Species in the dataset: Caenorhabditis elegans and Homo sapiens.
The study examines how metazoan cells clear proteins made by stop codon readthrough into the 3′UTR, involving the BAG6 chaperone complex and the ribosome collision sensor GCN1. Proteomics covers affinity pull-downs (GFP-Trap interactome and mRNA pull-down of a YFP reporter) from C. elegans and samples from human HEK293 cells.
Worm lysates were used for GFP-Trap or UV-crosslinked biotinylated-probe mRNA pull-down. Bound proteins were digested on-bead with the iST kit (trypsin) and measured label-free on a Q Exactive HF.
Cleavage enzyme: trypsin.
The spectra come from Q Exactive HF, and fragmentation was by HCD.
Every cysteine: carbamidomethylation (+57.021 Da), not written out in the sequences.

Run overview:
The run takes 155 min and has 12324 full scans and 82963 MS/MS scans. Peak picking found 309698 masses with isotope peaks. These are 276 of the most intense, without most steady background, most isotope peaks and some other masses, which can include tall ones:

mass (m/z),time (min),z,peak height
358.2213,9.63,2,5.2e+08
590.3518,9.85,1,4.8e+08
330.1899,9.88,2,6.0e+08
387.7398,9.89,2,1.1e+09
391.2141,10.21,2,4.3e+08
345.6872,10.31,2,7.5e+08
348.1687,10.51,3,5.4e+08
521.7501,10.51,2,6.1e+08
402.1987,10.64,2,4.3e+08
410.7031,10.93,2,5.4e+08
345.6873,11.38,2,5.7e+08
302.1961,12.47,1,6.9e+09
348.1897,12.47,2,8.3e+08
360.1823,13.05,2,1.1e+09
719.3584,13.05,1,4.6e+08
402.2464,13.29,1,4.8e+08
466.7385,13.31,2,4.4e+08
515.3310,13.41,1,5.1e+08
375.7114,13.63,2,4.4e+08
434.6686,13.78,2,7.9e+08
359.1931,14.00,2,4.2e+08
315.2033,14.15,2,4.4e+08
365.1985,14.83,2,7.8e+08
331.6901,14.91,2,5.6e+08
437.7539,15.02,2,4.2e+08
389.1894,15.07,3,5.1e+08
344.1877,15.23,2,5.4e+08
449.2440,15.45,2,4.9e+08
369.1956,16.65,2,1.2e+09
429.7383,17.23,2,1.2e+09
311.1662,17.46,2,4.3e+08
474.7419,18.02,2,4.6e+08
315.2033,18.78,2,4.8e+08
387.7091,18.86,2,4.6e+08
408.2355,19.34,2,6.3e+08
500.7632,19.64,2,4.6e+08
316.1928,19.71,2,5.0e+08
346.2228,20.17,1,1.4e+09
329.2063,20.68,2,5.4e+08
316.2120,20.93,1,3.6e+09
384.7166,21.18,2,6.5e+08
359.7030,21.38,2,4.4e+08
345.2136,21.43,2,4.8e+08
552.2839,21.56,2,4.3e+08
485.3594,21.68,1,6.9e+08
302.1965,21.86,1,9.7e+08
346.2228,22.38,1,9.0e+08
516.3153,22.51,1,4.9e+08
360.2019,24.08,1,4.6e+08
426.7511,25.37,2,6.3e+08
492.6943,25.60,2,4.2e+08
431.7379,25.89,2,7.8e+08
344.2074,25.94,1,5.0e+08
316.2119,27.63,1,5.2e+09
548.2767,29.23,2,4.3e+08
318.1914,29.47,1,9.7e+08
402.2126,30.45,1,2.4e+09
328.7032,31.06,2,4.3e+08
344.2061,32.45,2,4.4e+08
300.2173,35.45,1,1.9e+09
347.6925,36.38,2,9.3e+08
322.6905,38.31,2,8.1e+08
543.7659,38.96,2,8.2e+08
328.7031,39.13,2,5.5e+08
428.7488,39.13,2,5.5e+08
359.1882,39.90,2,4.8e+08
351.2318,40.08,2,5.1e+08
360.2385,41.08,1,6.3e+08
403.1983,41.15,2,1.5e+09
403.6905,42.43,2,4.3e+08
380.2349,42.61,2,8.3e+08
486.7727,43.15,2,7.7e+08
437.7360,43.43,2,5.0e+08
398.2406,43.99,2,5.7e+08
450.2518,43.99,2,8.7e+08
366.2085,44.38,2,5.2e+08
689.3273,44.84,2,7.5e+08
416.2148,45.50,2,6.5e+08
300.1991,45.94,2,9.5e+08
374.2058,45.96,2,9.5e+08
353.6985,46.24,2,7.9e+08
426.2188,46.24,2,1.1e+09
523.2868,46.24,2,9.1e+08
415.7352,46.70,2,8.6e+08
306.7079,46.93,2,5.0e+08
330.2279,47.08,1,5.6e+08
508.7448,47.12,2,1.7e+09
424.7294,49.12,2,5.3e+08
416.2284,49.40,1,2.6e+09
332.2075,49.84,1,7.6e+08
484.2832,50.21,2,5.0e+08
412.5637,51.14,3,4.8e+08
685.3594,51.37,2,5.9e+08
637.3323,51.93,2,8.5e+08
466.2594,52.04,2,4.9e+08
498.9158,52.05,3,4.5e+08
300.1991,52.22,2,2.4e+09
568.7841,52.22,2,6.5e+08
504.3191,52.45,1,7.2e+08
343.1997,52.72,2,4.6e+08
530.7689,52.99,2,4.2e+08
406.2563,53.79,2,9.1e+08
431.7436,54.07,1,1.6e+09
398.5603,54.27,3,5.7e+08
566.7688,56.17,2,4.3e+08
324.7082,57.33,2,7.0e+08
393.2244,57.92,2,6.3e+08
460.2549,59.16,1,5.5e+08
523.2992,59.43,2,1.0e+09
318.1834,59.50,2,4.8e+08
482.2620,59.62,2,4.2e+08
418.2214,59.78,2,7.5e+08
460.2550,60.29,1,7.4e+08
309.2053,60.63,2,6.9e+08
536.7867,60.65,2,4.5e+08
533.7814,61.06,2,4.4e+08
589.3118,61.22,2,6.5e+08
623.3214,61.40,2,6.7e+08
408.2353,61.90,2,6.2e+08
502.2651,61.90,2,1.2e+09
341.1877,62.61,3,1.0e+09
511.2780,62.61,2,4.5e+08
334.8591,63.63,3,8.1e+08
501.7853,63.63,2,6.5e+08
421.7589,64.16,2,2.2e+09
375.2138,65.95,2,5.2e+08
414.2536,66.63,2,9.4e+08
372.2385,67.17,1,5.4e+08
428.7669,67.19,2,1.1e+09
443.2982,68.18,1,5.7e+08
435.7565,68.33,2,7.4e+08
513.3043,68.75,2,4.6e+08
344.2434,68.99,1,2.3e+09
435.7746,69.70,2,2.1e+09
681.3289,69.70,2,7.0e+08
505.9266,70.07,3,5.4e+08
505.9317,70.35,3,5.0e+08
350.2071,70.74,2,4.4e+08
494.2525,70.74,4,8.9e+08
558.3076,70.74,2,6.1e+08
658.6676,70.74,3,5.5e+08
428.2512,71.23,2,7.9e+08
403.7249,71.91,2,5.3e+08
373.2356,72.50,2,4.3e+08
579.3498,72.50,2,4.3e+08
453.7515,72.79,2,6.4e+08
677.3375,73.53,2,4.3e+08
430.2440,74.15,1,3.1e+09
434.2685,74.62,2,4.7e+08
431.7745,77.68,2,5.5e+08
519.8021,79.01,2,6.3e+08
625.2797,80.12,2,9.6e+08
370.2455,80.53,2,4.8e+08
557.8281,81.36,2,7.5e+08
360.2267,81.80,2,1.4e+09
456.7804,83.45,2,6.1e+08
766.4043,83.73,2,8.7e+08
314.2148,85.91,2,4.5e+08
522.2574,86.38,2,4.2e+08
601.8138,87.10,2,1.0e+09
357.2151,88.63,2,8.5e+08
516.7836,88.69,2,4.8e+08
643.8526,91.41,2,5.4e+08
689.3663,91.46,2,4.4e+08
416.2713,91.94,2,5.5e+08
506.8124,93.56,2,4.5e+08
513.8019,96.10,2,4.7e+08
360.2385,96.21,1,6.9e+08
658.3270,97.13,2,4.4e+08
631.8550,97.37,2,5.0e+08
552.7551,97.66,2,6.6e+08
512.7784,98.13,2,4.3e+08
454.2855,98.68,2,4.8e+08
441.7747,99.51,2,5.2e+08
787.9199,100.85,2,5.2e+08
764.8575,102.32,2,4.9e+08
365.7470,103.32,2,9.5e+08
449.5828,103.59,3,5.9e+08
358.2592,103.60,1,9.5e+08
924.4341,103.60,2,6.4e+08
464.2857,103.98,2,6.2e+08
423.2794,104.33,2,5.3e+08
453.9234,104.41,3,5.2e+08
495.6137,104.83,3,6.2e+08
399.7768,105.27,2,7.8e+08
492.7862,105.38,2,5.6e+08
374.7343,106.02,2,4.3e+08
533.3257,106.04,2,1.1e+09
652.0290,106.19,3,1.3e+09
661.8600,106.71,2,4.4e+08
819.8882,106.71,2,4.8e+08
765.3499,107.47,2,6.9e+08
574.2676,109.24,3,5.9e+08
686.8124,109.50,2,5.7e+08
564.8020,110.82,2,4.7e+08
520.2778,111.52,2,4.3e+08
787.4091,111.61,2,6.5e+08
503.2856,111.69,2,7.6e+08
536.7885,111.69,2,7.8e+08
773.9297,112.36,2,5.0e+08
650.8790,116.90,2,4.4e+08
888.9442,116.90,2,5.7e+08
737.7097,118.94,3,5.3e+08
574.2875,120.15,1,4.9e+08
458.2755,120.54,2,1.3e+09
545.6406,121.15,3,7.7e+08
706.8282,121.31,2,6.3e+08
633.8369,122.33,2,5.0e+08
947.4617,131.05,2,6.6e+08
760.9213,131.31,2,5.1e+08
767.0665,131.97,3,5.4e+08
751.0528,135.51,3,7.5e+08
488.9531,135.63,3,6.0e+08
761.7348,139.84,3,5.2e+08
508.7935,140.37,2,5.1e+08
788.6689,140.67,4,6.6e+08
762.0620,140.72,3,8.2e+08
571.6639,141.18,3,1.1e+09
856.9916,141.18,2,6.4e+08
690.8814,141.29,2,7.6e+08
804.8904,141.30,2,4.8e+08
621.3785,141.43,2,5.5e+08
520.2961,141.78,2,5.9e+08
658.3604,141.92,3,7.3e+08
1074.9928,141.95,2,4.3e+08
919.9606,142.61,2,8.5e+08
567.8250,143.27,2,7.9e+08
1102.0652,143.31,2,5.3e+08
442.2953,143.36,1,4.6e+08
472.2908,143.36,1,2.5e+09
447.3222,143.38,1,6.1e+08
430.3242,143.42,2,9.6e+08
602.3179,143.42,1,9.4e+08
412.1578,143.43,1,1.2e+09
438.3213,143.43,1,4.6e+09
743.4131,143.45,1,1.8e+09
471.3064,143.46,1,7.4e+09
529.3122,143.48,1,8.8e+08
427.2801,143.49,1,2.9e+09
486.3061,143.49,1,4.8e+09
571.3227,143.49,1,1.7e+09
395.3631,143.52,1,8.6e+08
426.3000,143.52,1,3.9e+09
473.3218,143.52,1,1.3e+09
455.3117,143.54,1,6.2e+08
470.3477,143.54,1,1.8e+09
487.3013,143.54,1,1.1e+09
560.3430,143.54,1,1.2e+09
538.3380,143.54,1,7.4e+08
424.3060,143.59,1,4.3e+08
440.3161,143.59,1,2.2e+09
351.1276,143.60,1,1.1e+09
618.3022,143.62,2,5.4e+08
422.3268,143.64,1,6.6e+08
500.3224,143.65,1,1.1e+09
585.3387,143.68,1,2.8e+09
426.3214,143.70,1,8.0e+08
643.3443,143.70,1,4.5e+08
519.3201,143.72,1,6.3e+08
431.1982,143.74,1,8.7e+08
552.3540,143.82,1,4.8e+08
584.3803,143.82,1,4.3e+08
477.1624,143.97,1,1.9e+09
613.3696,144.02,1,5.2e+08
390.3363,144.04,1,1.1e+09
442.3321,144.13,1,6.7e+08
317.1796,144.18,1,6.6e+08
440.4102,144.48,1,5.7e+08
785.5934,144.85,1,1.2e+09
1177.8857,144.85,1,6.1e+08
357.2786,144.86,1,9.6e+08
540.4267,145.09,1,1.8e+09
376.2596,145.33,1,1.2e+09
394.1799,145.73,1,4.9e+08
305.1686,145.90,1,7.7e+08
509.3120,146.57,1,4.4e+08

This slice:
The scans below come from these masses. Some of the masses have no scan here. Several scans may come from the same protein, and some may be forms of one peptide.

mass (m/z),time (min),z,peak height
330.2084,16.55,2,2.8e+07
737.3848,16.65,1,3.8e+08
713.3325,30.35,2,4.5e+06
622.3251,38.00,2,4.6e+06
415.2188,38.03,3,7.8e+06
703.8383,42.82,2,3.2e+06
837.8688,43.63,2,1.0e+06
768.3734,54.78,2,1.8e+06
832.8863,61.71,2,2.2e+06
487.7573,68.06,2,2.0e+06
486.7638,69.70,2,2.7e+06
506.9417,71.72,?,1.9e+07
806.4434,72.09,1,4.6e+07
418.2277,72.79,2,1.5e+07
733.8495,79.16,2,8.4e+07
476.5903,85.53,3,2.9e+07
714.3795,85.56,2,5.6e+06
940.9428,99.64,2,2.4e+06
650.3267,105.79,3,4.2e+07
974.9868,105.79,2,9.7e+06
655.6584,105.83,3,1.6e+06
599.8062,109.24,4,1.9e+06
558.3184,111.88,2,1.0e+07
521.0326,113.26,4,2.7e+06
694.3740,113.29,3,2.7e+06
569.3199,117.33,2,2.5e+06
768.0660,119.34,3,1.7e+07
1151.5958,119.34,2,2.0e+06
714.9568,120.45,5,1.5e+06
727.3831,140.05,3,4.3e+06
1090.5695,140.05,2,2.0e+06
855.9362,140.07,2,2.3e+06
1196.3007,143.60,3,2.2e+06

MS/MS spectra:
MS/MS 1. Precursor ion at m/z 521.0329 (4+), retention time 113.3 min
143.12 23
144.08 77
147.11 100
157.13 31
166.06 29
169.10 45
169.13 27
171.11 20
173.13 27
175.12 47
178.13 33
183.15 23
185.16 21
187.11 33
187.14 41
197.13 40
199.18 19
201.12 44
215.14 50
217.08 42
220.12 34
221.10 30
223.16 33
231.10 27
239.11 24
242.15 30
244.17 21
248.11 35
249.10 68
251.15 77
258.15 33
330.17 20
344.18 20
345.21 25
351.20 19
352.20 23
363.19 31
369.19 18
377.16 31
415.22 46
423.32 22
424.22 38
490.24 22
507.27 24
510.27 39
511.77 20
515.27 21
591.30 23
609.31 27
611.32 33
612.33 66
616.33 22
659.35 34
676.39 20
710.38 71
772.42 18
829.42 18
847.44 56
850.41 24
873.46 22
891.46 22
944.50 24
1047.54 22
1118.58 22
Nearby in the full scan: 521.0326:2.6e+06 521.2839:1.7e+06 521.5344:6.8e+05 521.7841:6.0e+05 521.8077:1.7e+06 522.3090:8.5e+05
Peak annotations:
ion	m/z
y1	147.11
y3	363.19
y4	510.27
y5	609.31
y6	710.38
y7	847.44
y7²⁺	424.22
y9	1047.54
y10	1118.58
y11²⁺	616.33
b2	242.15
b4	507.27
y2-H2O	258.15
y7-H2O	829.42
y7-H2O²⁺	415.22
y9-H2O²⁺	515.27
b3-H2O	352.20
b4-NH3	490.24
LTE internal	344.18
Match: LQQHLTEIASLHTVFSEK
Probability: 0.99
Source protein: t-SNARE coiled-coil homology domain-containing protein (syx-18, O76413)

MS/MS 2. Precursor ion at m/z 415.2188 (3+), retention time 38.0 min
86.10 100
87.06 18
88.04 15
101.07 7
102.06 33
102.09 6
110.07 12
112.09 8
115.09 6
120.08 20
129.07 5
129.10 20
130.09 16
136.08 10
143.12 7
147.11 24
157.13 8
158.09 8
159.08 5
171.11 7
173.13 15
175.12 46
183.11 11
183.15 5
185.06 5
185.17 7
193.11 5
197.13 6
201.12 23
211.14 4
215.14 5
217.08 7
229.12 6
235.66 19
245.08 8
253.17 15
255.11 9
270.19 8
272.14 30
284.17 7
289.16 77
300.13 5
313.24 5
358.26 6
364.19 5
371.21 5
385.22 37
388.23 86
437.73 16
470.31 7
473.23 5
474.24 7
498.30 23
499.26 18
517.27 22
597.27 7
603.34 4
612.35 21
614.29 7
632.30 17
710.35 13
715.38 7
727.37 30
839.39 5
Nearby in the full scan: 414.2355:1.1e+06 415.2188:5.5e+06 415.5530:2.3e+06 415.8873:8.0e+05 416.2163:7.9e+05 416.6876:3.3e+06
Peak annotations:
ion	m/z
y1	175.12
y2	289.16
y3	388.23
y4	517.27
y5	632.30
b2	270.19
b3	385.22
b3²⁺	193.11
b4	498.30
b5	612.35
b6	727.37
b6²⁺	364.19
y1-NH3	158.09
y2-NH3	272.14
y3-NH3	371.21
y5-H2O	614.29
b2-NH3	253.17
b6-NH3	710.35
b7-NH3	839.39
a4	470.31
DL-CO internal	201.12
DE-CO internal	217.08
DL internal	229.12
DE internal	245.08
Imm-L/I	86.10
Imm-N	87.06
Imm-D	88.04
Imm-E	102.06
Imm-R-NH3	112.09
Match: LRDLNDEVNR
Probability: 0.99
Source protein: Protein isy-1 (isy-1, Q20716)

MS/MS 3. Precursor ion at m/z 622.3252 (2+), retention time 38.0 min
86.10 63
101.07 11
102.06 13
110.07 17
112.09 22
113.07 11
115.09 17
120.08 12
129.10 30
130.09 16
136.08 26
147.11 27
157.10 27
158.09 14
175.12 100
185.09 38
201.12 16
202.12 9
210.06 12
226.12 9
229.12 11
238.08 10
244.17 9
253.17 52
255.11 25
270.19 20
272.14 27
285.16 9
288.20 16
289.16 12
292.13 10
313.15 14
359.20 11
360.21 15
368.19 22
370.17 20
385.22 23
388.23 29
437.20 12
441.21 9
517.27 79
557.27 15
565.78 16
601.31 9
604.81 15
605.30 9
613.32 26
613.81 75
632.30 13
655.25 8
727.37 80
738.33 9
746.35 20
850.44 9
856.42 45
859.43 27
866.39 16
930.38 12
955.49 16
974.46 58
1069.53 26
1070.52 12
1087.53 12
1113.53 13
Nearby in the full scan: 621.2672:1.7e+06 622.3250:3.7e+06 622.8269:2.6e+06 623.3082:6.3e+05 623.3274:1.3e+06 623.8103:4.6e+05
The same neutral mass as scan 2, in a different charge state and at about the same time. Recurring here: scan 2's b2, b3, b6, y1, y2, y3, y4 and y5.
Peak annotations:
ion	m/z
y1	175.12
y2	289.16
y3	388.23
y4	517.27
y5	632.30
y6	746.35
y7	859.43
y8	974.46
y9²⁺	565.78
b2	270.19
b3	385.22
b6	727.37
b7	856.42
b8	955.49
b9	1069.53
y1-NH3	158.09
y2-NH3	272.14
y9-NH3	1113.53
y9-NH3²⁺	557.27
b2-NH3	253.17
b3-NH3	368.19
prec-H2O²⁺	613.32
prec-NH3²⁺	613.81
DL-CO internal	201.12
DL internal	229.12
Imm-L/I	86.10
Imm-E	102.06
Imm-R-NH3	112.09
Match: LRDLNDEVNR
Probability: 0.99
Source protein: Protein isy-1 (isy-1, Q20716)

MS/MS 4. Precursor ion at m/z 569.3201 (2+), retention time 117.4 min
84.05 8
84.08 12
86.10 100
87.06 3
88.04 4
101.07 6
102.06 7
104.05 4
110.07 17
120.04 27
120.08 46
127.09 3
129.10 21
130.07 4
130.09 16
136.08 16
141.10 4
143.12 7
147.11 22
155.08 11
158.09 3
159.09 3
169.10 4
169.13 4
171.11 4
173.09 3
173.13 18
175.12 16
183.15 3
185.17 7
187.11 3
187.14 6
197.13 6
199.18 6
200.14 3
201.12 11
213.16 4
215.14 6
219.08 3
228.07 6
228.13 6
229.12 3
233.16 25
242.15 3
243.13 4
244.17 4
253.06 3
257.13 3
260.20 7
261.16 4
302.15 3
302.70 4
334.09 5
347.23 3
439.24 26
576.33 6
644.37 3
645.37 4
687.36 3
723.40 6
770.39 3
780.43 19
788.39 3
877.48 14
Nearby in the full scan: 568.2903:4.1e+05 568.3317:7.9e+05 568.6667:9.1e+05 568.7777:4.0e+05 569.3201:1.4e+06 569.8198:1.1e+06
Peak annotations:
ion	m/z
y1	147.11
y2	260.20
y3	347.23
y5	576.33
y6	723.40
y7	780.43
y8	877.48
y8²⁺	439.24
b2	261.16
y1-H2O	129.10
y1-NH3	130.09
a2	233.16
PG-CO internal	127.09
PG internal	155.08
SL-CO internal	173.13
SL internal	201.12
FPG internal	302.15
Imm-Q-NH3	84.05
Imm-K-NH3	84.08
Imm-L/I	86.10
Imm-Q	101.07
Imm-F	120.08
Match: LFPGFTQSLK
Probability: 0.99
Source protein: Probable coatomer subunit beta' (copb-2, Q20168)

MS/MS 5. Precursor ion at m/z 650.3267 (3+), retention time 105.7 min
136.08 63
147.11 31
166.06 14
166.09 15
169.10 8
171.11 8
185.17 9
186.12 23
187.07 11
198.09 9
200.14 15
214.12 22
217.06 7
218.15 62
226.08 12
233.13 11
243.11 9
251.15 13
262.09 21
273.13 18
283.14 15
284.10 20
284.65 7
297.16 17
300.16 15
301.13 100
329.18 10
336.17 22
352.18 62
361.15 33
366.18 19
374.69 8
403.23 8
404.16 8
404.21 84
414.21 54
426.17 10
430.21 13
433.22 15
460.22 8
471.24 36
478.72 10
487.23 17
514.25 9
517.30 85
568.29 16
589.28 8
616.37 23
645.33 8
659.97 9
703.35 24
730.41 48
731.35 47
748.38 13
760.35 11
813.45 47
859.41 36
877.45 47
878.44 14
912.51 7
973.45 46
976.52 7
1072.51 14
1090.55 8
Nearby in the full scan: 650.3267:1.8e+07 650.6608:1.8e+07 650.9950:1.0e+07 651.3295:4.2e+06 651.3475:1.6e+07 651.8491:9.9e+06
Peak annotations:
ion	m/z
y1	147.11
y2	218.15
y4	404.21
y5	517.30
y6	616.37
y7	730.41
y8	877.45
y9	976.52
y10	1090.55
b2	301.13
b3	414.21
b4	471.24
b5	568.29
b5²⁺	284.65
b6	731.35
b6²⁺	366.18
b7	859.41
b7²⁺	430.21
b8	973.45
b8²⁺	487.23
b9	1072.51
y2-H2O	200.14
y3-H2O	329.18
y8-CH4SO	813.45
y9-CH4SO	912.51
b8-NH3²⁺	478.72
a2	273.13
a6	703.35
LG internal	171.11
NV-CO internal	186.12
GE internal	187.07
NV internal	214.12
QN internal	243.11
HL internal	251.15
M(+15.99)N internal	262.09
IGE internal	300.16
NVM(+15.99) internal	361.15
VM(+15.99)NV internal	460.22
Imm-Y	136.08
Match: YHLGPYQNVM(+15.99)NVIGEAK
Probability: 0.99
Source protein: GyrI-like small molecule binding domain-containing protein (CELE_T24H7.9, Q7JPE4)

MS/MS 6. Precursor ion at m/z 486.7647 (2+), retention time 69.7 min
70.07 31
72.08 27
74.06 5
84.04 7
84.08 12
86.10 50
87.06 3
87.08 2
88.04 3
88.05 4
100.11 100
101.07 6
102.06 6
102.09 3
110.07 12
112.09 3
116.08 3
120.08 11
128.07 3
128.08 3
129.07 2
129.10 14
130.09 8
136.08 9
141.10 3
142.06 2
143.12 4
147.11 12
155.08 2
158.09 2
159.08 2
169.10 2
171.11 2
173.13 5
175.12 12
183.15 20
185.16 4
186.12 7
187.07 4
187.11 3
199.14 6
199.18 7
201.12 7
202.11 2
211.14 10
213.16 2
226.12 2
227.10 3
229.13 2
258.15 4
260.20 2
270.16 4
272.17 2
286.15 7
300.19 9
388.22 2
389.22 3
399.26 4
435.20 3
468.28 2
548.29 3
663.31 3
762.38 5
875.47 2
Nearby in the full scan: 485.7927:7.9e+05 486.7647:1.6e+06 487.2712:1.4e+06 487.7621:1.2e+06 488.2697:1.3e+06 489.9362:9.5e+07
Peak annotations:
ion	m/z
y1	147.11
y3	435.20
y4	548.29
y5	663.31
y6	762.38
b2	211.14
y1-H2O	129.10
y1-NH3	130.09
y2-NH3	258.15
a2	183.15
Imm-P	70.07
Imm-V	72.08
Imm-Q-NH3	84.04
Imm-K-NH3	84.08
Imm-L/I	86.10
Imm-D	88.04
Imm-Q	101.07
Match: PLVDLCQK
Probability: 0.95
Source protein: NADP-dependent oxidoreductase domain-containing protein (CELE_K07C5.2, Q21274)

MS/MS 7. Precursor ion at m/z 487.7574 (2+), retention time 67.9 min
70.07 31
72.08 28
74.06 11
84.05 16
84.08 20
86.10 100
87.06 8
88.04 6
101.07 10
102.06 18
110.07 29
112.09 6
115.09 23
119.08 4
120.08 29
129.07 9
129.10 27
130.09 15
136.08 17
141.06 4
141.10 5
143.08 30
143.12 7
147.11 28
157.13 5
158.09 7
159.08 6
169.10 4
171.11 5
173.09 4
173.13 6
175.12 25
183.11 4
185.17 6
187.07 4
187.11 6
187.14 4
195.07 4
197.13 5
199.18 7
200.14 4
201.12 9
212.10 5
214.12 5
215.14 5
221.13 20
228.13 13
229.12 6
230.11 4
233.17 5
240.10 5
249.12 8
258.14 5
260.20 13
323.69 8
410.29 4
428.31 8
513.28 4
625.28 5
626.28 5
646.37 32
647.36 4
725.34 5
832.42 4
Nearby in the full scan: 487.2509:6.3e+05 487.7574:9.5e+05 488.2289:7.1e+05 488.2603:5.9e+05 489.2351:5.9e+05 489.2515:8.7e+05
Peak annotations:
ion	m/z
y1	175.12
y5	646.37
y5²⁺	323.69
b2	143.08
b3	214.12
y1-NH3	158.09
a2	115.09
Imm-P	70.07
Imm-L/I	86.10
Imm-N	87.06
Imm-D	88.04
Imm-R-NH3	112.09
Imm-F	120.08
Match: AAADPNFLR
Probability: 0.95
Source protein: FMRFamide-like neuropeptides 1 (flp-1, P41855)

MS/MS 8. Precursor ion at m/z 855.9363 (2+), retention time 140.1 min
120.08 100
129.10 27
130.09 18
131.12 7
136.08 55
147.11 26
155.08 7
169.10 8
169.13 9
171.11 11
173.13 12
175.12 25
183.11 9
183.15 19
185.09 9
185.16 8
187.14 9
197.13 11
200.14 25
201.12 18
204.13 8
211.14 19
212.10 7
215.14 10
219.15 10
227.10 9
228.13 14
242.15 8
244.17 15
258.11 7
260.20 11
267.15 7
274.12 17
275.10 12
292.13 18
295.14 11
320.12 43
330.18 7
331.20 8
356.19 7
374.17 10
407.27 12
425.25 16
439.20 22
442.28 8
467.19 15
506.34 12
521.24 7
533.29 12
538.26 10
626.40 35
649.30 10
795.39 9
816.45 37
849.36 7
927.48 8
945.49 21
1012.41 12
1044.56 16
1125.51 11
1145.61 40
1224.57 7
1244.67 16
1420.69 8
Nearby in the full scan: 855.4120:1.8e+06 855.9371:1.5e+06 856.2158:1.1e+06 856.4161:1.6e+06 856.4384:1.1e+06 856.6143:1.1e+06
Peak annotations:
ion	m/z
y1	147.11
y2	244.17
y3	331.20
y5	533.29
y8	816.45
y9	945.49
y10	1044.56
y11	1145.61
y12	1244.67
b3	320.12
b4	467.19
y1-H2O	129.10
y1-NH3	130.09
y9-H2O	927.48
b6-H2O	649.30
a3	292.13
a4	439.20
Imm-F	120.08
Match: N(+0.98)GFFVTVEPSVTTSPK
Probability: 0.98
Source protein: GyrI-like small molecule binding domain-containing protein (CELE_T24H7.9, Q7JPE4)

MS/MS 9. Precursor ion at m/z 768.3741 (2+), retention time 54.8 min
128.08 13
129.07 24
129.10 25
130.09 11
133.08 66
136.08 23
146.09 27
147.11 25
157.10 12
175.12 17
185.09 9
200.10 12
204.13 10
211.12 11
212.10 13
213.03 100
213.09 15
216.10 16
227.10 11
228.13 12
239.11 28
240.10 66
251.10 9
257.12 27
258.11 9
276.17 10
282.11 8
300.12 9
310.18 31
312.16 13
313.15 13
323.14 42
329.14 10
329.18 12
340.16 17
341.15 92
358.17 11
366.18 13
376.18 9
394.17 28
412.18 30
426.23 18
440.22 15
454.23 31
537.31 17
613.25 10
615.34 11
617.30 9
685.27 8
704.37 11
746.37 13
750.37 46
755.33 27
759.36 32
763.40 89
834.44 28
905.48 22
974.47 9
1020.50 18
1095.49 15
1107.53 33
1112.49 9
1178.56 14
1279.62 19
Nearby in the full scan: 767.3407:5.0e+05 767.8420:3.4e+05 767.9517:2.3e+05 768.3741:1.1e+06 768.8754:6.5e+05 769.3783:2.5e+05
Peak annotations:
ion	m/z
y1	147.11
y2	310.18
y4	537.31
y6	763.40
y7	834.44
y8	905.48
y9	1020.50
y10	1107.53
y11	1178.56
y12	1279.62
b2	257.12
b3	358.17
y1-H2O	129.10
y1-NH3	130.09
y6-NH3	746.37
b2-H2O	239.11
b2-NH3	240.10
b3-H2O	340.16
b3-NH3	341.15
b4-NH3	412.18
b6-H2O	613.25
b7-NH3	685.27
b8-H2O	755.33
prec-H2O²⁺	759.36
PE internal	227.10
NI internal	228.13
DAA internal	258.11
PENI internal	454.23
PENIY internal	617.30
Imm-Y	136.08
Match: QQTASDAAPENIYK
Probability: 0.99
Source protein: Protein isy-1 (isy-1, Q20716)

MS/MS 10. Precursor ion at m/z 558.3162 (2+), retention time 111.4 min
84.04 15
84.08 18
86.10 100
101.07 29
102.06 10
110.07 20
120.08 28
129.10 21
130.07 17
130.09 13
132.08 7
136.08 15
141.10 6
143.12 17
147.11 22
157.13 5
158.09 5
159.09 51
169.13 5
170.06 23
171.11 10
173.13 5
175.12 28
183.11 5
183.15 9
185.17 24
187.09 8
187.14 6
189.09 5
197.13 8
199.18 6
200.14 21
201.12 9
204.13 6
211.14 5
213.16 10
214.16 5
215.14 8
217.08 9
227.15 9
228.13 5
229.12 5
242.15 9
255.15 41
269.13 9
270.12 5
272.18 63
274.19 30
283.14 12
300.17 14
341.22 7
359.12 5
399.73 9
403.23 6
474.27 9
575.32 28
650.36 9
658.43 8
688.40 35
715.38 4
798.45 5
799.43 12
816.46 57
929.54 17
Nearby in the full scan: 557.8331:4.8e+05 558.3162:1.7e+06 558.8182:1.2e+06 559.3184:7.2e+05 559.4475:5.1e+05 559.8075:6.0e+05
Peak annotations:
ion	m/z
y1	175.12
y2	274.19
y3	403.23
y4	474.27
y5	575.32
y6	688.40
y7	816.46
y8	929.54
b2	300.17
y1-NH3	158.09
y7-H2O	798.45
y7-NH3	799.43
y7-H2O²⁺	399.73
a2	272.18
LT-CO internal	187.14
LT-H2O internal	197.13
EV-CO internal	201.12
LQ-CO internal	214.16
LT internal	215.14
EV internal	229.12
LQ internal	242.15
Imm-E-H2O	84.04
Imm-L/I	86.10
Imm-Q	101.07
Imm-E	102.06
Imm-W	159.09
Match: WLQLTAEVR
Probability: 0.99
Source protein: Importin N-terminal domain-containing protein (imb-1, Q9BIB8)

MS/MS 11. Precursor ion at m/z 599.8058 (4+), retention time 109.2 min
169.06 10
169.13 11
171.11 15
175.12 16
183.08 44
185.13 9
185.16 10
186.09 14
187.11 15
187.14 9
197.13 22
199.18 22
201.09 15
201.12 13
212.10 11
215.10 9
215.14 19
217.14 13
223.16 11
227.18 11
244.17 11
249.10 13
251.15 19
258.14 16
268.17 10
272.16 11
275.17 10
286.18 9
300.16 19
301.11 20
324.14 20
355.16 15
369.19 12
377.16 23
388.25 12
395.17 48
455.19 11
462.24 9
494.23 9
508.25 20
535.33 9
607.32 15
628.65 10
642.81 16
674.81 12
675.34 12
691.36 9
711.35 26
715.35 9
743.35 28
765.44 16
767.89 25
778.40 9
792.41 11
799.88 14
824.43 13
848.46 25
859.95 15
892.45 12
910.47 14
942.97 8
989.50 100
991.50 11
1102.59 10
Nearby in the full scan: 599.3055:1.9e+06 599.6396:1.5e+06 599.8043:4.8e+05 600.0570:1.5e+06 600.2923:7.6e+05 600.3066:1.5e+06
Peak annotations:
ion	m/z
y1	175.12
y12²⁺	674.81
y13²⁺	743.35
y14²⁺	799.88
y17³⁺	628.65
b2	186.09
b3	301.11
y12-CH4SO²⁺	642.81
y13-CH4SO²⁺	711.35
y14-CH4SO²⁺	767.89
b2-NH3	169.06
Match: ANDVLTAIIHGM(+15.99)RPEESSANVR
Probability: 0.90
Source protein: Importin N-terminal domain-containing protein (imb-1, Q9BIB8)

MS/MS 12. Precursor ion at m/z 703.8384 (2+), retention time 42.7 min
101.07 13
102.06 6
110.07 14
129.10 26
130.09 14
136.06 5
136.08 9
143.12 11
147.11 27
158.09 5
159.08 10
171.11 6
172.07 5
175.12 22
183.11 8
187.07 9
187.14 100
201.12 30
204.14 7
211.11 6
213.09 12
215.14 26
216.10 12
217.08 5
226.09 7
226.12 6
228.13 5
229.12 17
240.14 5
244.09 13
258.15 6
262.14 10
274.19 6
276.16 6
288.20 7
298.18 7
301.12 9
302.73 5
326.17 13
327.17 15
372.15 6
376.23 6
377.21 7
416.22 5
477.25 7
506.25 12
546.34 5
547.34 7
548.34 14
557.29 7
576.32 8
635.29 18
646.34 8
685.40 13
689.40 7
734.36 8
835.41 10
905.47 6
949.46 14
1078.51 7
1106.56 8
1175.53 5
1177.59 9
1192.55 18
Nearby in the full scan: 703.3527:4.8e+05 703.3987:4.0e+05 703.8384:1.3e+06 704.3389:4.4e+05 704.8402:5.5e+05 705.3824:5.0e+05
Peak annotations:
ion	m/z
y1	147.11
y2	276.16
y3	377.21
y4	506.25
y5	635.29
y6	734.36
y7	835.41
y8	949.46
y9	1078.51
y10	1192.55
b2	215.14
y1-H2O	129.10
y1-NH3	130.09
y2-H2O	258.15
y10-NH3	1175.53
a2	187.14
Imm-E	102.06
Match: TLNENTVEETEK
Probability: 0.99
Source protein: NADP-dependent oxidoreductase domain-containing protein (CELE_K07C5.2, Q21274)

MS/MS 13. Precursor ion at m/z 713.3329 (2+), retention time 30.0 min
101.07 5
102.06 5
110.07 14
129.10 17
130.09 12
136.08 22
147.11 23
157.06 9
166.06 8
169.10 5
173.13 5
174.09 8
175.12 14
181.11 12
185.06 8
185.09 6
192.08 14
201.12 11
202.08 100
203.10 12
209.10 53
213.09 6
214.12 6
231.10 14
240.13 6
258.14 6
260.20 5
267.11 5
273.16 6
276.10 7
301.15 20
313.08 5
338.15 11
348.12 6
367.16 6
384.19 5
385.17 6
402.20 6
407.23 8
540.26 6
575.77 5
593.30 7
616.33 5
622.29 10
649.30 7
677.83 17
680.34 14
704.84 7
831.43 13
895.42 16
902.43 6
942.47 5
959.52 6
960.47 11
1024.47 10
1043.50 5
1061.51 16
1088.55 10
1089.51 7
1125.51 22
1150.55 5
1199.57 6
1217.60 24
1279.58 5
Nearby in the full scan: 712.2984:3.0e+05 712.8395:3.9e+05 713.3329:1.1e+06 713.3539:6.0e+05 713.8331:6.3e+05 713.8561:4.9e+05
Peak annotations:
ion	m/z
y1	147.11
y2	260.20
y3	407.23
y5	593.30
y6	680.34
y8	895.42
y9	1024.47
y10	1125.51
b2	202.08
b3	301.15
b4	402.20
y1-H2O	129.10
y1-NH3	130.09
y6-CH4SO	616.33
y8-CH4SO	831.43
y9-CH4SO	960.47
y10-CH4SO	1061.51
b2-NH3	185.06
b4-H2O	384.19
b4-NH3	385.17
a2	174.09
a3	273.16
Imm-Q	101.07
Imm-E	102.06
Match: SNVTESQSGEM(+15.99)LK
Probability: 0.99
Source protein: Importin N-terminal domain-containing protein (imb-1, Q9BIB8)

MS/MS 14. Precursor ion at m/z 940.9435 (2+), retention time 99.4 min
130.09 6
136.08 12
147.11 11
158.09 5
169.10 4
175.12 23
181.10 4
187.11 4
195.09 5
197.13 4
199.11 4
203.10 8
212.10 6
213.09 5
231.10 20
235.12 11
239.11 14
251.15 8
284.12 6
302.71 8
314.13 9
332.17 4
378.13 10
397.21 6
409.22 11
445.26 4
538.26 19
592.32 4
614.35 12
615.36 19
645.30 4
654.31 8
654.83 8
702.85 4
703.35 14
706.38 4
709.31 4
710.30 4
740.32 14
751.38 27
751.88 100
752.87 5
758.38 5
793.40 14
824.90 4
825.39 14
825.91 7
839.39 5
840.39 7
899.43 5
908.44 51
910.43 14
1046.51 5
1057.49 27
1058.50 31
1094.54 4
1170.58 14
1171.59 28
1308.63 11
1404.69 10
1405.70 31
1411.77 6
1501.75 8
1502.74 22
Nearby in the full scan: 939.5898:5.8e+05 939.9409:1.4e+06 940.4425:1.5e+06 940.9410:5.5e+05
Peak annotations: nothing assigned
Match: not identified
Part of the spectrum fits: TEM(+15.99)PPHLFAVSDEAYR, charge 2, m/z 939.94; its peaks: y1 175.12, b2 231.10, b3 378.13, y3 409.22, y4 538.26, y6 740.32, y7 839.39, y9 1057.49, y10 1170.58, y12 1404.69, y13 1501.75

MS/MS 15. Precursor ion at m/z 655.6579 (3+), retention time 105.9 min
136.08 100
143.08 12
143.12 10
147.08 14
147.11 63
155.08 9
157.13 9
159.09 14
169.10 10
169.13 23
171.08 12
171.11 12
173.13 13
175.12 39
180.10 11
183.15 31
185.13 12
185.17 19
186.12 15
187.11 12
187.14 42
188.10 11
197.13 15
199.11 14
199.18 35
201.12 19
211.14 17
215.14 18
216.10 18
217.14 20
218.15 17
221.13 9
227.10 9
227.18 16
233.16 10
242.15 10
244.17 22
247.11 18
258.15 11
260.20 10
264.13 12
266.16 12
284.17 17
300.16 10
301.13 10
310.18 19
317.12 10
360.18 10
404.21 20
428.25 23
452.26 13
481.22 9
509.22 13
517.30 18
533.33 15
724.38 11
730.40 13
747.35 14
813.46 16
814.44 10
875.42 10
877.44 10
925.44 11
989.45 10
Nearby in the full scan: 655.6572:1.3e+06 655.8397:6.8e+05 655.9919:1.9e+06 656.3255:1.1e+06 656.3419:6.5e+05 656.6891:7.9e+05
Peak annotations:
ion	m/z
y1	147.11
y2	218.15
y4	404.21
y5	517.30
y7	730.40
y8	877.44
b2	317.12
b6	747.35
b7	875.42
b8	989.45
y2-NH3	201.12
IGE internal	300.16
Imm-Y	136.08
Match: YH(+15.99)LGPYQNVM(+15.99)NVIGEAK
Probability: 0.35
Not ruled out: YHLGP(+15.99)YQNVM(+15.99)NVIGEAK - 0.35
Same sequence; the site is what is uncertain.
Source protein: GyrI-like small molecule binding domain-containing protein (CELE_T24H7.9, Q7JPE4), if the peptide is right

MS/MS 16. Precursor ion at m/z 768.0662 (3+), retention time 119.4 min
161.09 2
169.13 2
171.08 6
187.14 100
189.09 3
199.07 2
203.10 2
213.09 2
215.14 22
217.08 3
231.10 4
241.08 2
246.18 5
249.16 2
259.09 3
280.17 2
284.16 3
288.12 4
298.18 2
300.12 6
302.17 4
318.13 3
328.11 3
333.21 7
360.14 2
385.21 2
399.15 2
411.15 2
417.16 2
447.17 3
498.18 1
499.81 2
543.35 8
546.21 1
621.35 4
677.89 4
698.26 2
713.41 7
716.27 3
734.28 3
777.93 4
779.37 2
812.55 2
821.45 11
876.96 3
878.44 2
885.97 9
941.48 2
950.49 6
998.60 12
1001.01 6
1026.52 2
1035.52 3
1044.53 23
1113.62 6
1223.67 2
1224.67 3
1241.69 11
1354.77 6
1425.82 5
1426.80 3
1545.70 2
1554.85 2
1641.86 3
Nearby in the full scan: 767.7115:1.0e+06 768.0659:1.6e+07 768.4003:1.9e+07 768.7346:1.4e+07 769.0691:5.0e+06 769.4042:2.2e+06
Peak annotations:
ion	m/z
y2	246.18
y3	333.21
y5	543.35
y9	998.60
y9²⁺	499.81
y10	1113.62
y11	1241.69
y11²⁺	621.35
y12	1354.77
y12²⁺	677.89
y13	1425.82
y13²⁺	713.41
y14	1554.85
y14²⁺	777.93
y15²⁺	821.45
y16²⁺	885.97
y17²⁺	950.49
y18²⁺	1001.01
y19²⁺	1044.53
b2	215.14
b3	302.17
y11-H2O	1223.67
y11-NH3	1224.67
y16-H2O²⁺	876.96
y17-H2O²⁺	941.48
y19-H2O²⁺	1035.52
b3-H2O	284.16
b4-H2O	385.21
a2	187.14
ST-CO internal	161.09
ST-H2O internal	171.08
ST internal	189.09
ES-H2O internal	199.07
TE-CO internal	203.10
TE-H2O internal	213.09
ES internal	217.08
TE internal	231.10
EE-H2O internal	241.08
EE internal	259.09
PLS-H2O internal	280.17
SEA internal	288.12
PLS internal	298.18
STE-H2O internal	300.12
STE internal	318.13
TEE internal	360.14
ESEA internal	417.16
STEE internal	447.17
Match: TISTEESEAIQDGERLPLSVK
Probability: 0.99
Source protein: Probable coatomer subunit beta' (copb-2, Q20168)

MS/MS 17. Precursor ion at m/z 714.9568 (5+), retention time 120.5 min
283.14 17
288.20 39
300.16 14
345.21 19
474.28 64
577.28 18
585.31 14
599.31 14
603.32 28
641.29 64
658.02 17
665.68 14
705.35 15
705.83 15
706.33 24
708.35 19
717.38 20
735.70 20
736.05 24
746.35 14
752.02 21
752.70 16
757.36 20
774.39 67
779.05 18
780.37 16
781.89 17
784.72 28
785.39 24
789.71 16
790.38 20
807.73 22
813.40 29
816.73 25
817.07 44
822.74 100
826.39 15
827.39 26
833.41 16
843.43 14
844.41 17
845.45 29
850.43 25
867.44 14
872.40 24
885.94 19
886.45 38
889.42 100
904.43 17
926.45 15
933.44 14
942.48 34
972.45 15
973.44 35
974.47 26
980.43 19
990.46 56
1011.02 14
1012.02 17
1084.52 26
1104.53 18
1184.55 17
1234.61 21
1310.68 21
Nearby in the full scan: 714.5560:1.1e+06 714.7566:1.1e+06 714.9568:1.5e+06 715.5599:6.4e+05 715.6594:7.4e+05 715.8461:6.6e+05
Peak annotations:
ion	m/z
y2	288.20
y3	474.28
y4	603.32
y5	717.38
y6	774.39
y7	889.42
y8	990.46
b9	1084.52
b10²⁺	599.31
b11	1310.68
b13²⁺	781.89
b14²⁺	850.43
b15²⁺	885.94
b16²⁺	942.48
b17²⁺	1011.02
b20³⁺	784.72
b21³⁺	822.74
y4-H2O	585.31
y6-NH3	757.36
y7-NH3	872.40
y8-H2O	972.45
y8-NH3	973.44
y16-H2O²⁺	926.45
y21-NH3²⁺	1234.61
b15²⁺ M+1	886.45
Match: VLEQDRDVELIHDHALHTTENITDGNEWIR at M+2
Probability: 0.98
Source protein: t-SNARE coiled-coil homology domain-containing protein (syx-18, O76413)

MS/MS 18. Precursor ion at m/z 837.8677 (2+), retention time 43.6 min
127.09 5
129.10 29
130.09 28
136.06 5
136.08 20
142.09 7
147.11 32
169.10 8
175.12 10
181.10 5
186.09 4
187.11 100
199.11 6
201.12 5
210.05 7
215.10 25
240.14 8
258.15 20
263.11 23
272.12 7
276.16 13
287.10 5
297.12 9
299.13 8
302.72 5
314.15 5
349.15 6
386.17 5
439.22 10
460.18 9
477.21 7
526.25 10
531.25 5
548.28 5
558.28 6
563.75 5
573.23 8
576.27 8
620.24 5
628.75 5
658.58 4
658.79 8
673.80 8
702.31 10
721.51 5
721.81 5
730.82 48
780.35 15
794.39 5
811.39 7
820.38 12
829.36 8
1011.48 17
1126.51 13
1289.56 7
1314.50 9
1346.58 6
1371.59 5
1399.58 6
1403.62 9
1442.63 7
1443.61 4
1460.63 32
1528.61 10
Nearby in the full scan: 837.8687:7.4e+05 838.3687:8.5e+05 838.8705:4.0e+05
Peak annotations:
ion	m/z
y1	147.11
y2	276.16
y3	439.22
y4	526.25
y6	811.39
y8	1011.48
y9	1126.51
y9²⁺	563.75
y10	1289.56
y11	1346.58
y11²⁺	673.80
y12	1403.62
y12²⁺	702.31
y13	1460.63
y13²⁺	730.82
y14²⁺	780.35
b2	215.10
b3	272.12
b5	386.17
b13	1399.58
b14	1528.61
y1-H2O	129.10
y1-NH3	130.09
y2-H2O	258.15
y13-H2O	1442.63
y13-NH3	1443.61
y13-H2O²⁺	721.81
a2	187.11
prec-NH3²⁺	829.36
Imm-Y	136.08
Match: DVGGGYDAERESYEK
Probability: 0.99
Source protein: t-SNARE coiled-coil homology domain-containing protein (syx-18, O76413)

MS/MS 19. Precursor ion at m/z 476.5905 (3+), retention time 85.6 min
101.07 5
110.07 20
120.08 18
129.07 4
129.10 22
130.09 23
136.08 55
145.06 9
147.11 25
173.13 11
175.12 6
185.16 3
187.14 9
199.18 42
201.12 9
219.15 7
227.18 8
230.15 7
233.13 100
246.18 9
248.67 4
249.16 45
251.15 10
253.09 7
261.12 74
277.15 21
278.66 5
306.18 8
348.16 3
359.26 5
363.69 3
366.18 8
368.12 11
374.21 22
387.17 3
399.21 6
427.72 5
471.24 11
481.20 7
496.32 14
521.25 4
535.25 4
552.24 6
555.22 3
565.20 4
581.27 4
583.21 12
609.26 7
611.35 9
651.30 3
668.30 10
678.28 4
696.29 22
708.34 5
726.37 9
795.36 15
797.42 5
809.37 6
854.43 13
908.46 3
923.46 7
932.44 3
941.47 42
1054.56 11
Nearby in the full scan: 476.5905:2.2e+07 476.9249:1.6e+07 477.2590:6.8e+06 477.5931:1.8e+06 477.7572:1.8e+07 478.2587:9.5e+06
Peak annotations:
ion	m/z
y1	147.11
y2	246.18
y3	359.26
y4	496.32
y4²⁺	248.67
y5	611.35
y5²⁺	306.18
y6	726.37
y6²⁺	363.69
y7	797.42
y7²⁺	399.21
y8	854.43
y8²⁺	427.72
y9	941.47
y9²⁺	471.24
y10	1054.56
b2	261.12
b3	374.21
b9	932.44
b10²⁺	535.25
y1-H2O	129.10
y1-NH3	130.09
y9-H2O	923.46
a2	233.13
GA-CO internal	101.07
GA internal	129.07
SG internal	145.06
IS-CO internal	173.13
II-CO internal	199.18
IS internal	201.12
II internal	227.18
YI-CO internal	249.16
HL internal	251.15
DH internal	253.09
YI internal	277.15
DHL internal	366.18
DDH internal	368.12
DDHL internal	481.20
Imm-H	110.07
Imm-Y	136.08
Match: PYIISGADDHLVK
Probability: 0.99
Source protein: Probable coatomer subunit beta' (copb-2, Q20168)

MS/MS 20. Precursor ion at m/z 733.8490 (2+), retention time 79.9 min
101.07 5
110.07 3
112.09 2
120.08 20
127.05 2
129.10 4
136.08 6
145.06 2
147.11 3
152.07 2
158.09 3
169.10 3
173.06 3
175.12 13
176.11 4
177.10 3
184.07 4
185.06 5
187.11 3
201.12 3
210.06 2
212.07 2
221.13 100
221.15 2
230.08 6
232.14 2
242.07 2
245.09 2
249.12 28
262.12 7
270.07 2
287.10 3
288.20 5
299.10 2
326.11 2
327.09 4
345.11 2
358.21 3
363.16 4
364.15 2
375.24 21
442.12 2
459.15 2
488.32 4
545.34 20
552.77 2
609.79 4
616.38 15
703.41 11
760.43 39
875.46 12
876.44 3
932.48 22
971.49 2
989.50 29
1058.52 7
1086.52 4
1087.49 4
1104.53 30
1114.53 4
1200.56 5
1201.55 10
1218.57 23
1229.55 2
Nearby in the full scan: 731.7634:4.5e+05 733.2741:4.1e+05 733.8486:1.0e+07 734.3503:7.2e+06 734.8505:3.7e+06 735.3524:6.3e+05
Peak annotations: nothing assigned
Match: no reliable match

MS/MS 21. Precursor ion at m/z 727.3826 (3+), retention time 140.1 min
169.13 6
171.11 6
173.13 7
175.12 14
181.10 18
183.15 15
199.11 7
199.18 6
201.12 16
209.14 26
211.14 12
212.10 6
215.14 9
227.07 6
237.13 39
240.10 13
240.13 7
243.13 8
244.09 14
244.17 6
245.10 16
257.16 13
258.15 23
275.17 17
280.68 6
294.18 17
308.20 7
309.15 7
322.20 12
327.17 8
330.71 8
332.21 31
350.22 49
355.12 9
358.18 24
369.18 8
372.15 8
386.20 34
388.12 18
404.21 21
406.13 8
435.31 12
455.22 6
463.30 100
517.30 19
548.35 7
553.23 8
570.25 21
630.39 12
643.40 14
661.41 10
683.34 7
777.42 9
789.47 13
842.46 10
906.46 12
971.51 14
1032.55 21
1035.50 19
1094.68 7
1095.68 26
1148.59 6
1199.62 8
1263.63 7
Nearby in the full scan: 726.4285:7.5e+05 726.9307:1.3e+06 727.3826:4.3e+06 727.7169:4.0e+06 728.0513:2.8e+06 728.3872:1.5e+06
Peak annotations:
ion	m/z
y2	275.17
y3	404.21
y4	517.30
y5	630.39
y6	777.42
y7	906.46
y8	1035.50
y9	1148.59
y10	1263.63
b2	237.13
b3	350.22
b4	463.30
b5²⁺	280.68
b6	661.41
b7	789.47
b9	1032.55
y2-H2O	257.16
y2-NH3	258.15
y3-H2O	386.20
y7-CH4SO	842.46
y8-CH4SO	971.51
y10-CH4SO	1199.62
b3-H2O	332.21
b6-H2O	643.40
b6-H2O²⁺	322.20
a2	209.14
a4	435.31
PT-CO internal	171.11
PT-H2O internal	181.10
LP-CO internal	183.15
PT internal	199.11
LP internal	211.14
IE-CO internal	215.14
IE internal	243.13
QD internal	244.09
PTQ-H2O internal	309.15
PTQ internal	327.17
QQD internal	372.15
EEM(+15.99)-H2O internal	388.12
EEM(+15.99) internal	406.13
PTQQ internal	455.22
PTQQD internal	570.25
PTQQDI internal	683.34
Match: HVLLPTQQDIEEM(+15.99)LLEQK
Probability: 0.99
Source protein: Protein isy-1 (isy-1, Q20716)

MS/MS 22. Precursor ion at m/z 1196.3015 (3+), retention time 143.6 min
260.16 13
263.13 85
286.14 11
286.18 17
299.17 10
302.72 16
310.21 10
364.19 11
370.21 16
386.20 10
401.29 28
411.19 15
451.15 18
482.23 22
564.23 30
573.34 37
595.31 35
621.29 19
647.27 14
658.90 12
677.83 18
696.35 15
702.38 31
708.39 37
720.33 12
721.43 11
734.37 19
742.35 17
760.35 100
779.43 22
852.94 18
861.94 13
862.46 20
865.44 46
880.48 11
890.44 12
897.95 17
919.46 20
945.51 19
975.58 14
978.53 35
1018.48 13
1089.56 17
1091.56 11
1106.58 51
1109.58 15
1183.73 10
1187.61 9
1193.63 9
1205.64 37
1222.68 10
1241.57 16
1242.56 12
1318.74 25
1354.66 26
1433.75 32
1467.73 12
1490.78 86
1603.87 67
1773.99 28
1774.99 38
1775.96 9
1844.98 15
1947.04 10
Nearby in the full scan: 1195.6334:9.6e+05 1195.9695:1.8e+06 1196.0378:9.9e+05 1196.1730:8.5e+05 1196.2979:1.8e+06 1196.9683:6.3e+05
Peak annotations:
ion	m/z
y3	401.29
y5	573.34
y6	702.38
y7	865.44
y8	978.53
y9	1106.58
y10	1205.64
y11	1318.74
y12	1433.75
y13	1490.78
y14	1603.87
y16	1773.99
y17	1844.98
b5	564.23
b7	760.35
b12	1241.57
b13	1354.66
b14	1467.73
y9-NH3	1089.56
b7-H2O	742.35
a3	260.16
IGD internal	286.14
IAT internal	286.18
PPSE internal	411.19
SSM(+15.99)E internal	451.15
PPSEA internal	482.23
PPSEAL internal	595.31
y16 M+1	1774.99
Match: ISSM(+15.99)EPVPPSEALIATTAGIIGDLVQLYEGDIIR at M+2
Probability: 0.99
Source protein: Importin N-terminal domain-containing protein (imb-1, Q9BIB8)

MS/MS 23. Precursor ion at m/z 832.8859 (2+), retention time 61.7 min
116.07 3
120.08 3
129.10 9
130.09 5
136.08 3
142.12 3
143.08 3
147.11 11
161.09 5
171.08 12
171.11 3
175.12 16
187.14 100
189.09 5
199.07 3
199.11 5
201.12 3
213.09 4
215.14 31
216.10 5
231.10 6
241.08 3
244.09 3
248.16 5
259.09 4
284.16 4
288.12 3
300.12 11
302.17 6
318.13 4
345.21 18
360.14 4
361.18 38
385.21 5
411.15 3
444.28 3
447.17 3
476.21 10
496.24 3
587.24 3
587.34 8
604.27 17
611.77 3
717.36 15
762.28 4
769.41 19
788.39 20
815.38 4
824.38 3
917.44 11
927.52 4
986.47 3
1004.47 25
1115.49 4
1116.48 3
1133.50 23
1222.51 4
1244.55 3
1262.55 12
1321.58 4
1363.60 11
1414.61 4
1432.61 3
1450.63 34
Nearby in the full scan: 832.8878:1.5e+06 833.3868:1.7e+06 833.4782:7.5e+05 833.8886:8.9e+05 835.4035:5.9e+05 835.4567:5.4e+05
Relative to scan 16, the neutral mass is about 637.42 Da lighter. The peaks in common include scan 16's b2 and b3. Shifted by that mass: scan 16's y9 to 361.18 (y3 here), y10 to 476.21 (y4 here), y11 to 604.27 (y5 here), y12 to 717.36 (y6 here), y13 to 788.39 (y7 here).
Peak annotations:
ion	m/z
y1	175.12
y3	361.18
y4	476.21
y5	604.27
y6	717.36
y7	788.39
y8	917.44
y9	1004.47
y10	1133.50
y11	1262.55
y12	1363.60
y13	1450.63
b2	215.14
b3	302.17
y5-NH3	587.24
y10-H2O	1115.49
y10-NH3	1116.48
y11-H2O	1244.55
y13-H2O	1432.61
b3-H2O	284.16
b4-H2O	385.21
a2	187.14
ST-CO internal	161.09
ST-H2O internal	171.08
ST internal	189.09
IS internal	201.12
TE-H2O internal	213.09
QD-CO internal	216.10
TE internal	231.10
EE-H2O internal	241.08
QD internal	244.09
EE internal	259.09
SEA internal	288.12
STE-H2O internal	300.12
STE internal	318.13
TEE internal	360.14
STEE internal	447.17
Match: TISTEESEAIQDGER
Probability: 0.99
Source protein: Probable coatomer subunit beta' (copb-2, Q20168)

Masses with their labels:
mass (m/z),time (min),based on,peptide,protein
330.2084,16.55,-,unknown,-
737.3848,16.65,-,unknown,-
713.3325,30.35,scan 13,SNVTESQSGEM(+15.99)LK,imb-1
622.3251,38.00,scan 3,LRDLNDEVNR,isy-1
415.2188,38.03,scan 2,LRDLNDEVNR,isy-1
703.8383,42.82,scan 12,TLNENTVEETEK,NADP-dependent oxidoreductase domain-containing protein (Q21274)
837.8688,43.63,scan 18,DVGGGYDAERESYEK,syx-18
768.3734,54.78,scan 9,QQTASDAAPENIYK,isy-1
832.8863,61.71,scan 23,TISTEESEAIQDGER,copb-2
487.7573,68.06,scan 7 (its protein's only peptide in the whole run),AAADPNFLR,flp-1 (rests on one peptide)
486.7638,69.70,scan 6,PLVDLCQK,NADP-dependent oxidoreductase domain-containing protein (Q21274)
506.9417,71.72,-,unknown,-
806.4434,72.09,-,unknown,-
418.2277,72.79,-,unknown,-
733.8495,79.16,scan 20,unknown,-
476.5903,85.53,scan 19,PYIISGADDHLVK,copb-2
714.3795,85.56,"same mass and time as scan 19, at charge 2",PYIISGADDHLVK,copb-2
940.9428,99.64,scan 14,unknown,-
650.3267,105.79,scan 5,YHLGPYQNVM(+15.99)NVIGEAK,GyrI-like small molecule binding domain-containing protein (Q7JPE4)
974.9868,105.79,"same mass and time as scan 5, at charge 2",YHLGPYQNVM(+15.99)NVIGEAK,GyrI-like small molecule binding domain-containing protein (Q7JPE4)
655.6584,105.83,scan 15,YH(+15.99)LGPYQNVM(+15.99)NVIGEAK (only a guess),"GyrI-like small molecule binding domain-containing protein (Q7JPE4), if the peptide is right"
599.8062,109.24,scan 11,ANDVLTAIIHGM(+15.99)RPEESSANVR,imb-1
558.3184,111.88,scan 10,WLQLTAEVR,imb-1
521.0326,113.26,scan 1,LQQHLTEIASLHTVFSEK,syx-18
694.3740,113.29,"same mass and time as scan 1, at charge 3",LQQHLTEIASLHTVFSEK,syx-18
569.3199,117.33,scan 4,LFPGFTQSLK,copb-2
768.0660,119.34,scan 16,TISTEESEAIQDGERLPLSVK,copb-2
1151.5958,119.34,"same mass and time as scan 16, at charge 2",TISTEESEAIQDGERLPLSVK,copb-2
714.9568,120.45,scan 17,VLEQDRDVELIHDHALHTTENITDGNEWIR at M+2,syx-18
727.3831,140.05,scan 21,HVLLPTQQDIEEM(+15.99)LLEQK,isy-1
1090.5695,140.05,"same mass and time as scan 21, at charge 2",HVLLPTQQDIEEM(+15.99)LLEQK,isy-1
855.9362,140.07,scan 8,N(+0.98)GFFVTVEPSVTTSPK,GyrI-like small molecule binding domain-containing protein (Q7JPE4)
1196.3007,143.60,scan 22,ISSM(+15.99)EPVPPSEALIATTAGIIGDLVQLYEGDIIR at M+2,imb-1

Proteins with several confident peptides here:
- Scans 1, 17 and 18: 3 peptides of t-SNARE coiled-coil homology domain-containing protein (syx-18, O76413). These scans cover residues 286-300 and 336-383 of its 415 residues.
- Scans 2, 3, 9 and 21: 3 peptides of Protein isy-1 (isy-1, Q20716). These scans cover residues 71-80, 199-212 and 240-257 of its 267 residues.
- Scans 4, 16, 19 and 23: 4 peptides of Probable coatomer subunit beta' (copb-2, Q20168). These scans cover residues 200-212, 329-349 and 800-809 of its 1000 residues.
- Scans 5 and 8: 2 peptides of GyrI-like small molecule binding domain-containing protein (CELE_T24H7.9, Q7JPE4). These scans cover residues 24-39 and 51-67 of its 239 residues. Scan 15 may belong here too.
- Scans 6 and 12: 2 peptides of NADP-dependent oxidoreductase domain-containing protein (CELE_K07C5.2, Q21274). These scans cover residues 89-100 and 225-232 of its 301 residues.
- Scans 10, 11, 13 and 22: 4 peptides of Importin N-terminal domain-containing protein (imb-1, Q9BIB8). These scans cover residues 86-94, 141-153, 176-197 and 815-848 of its 896 residues.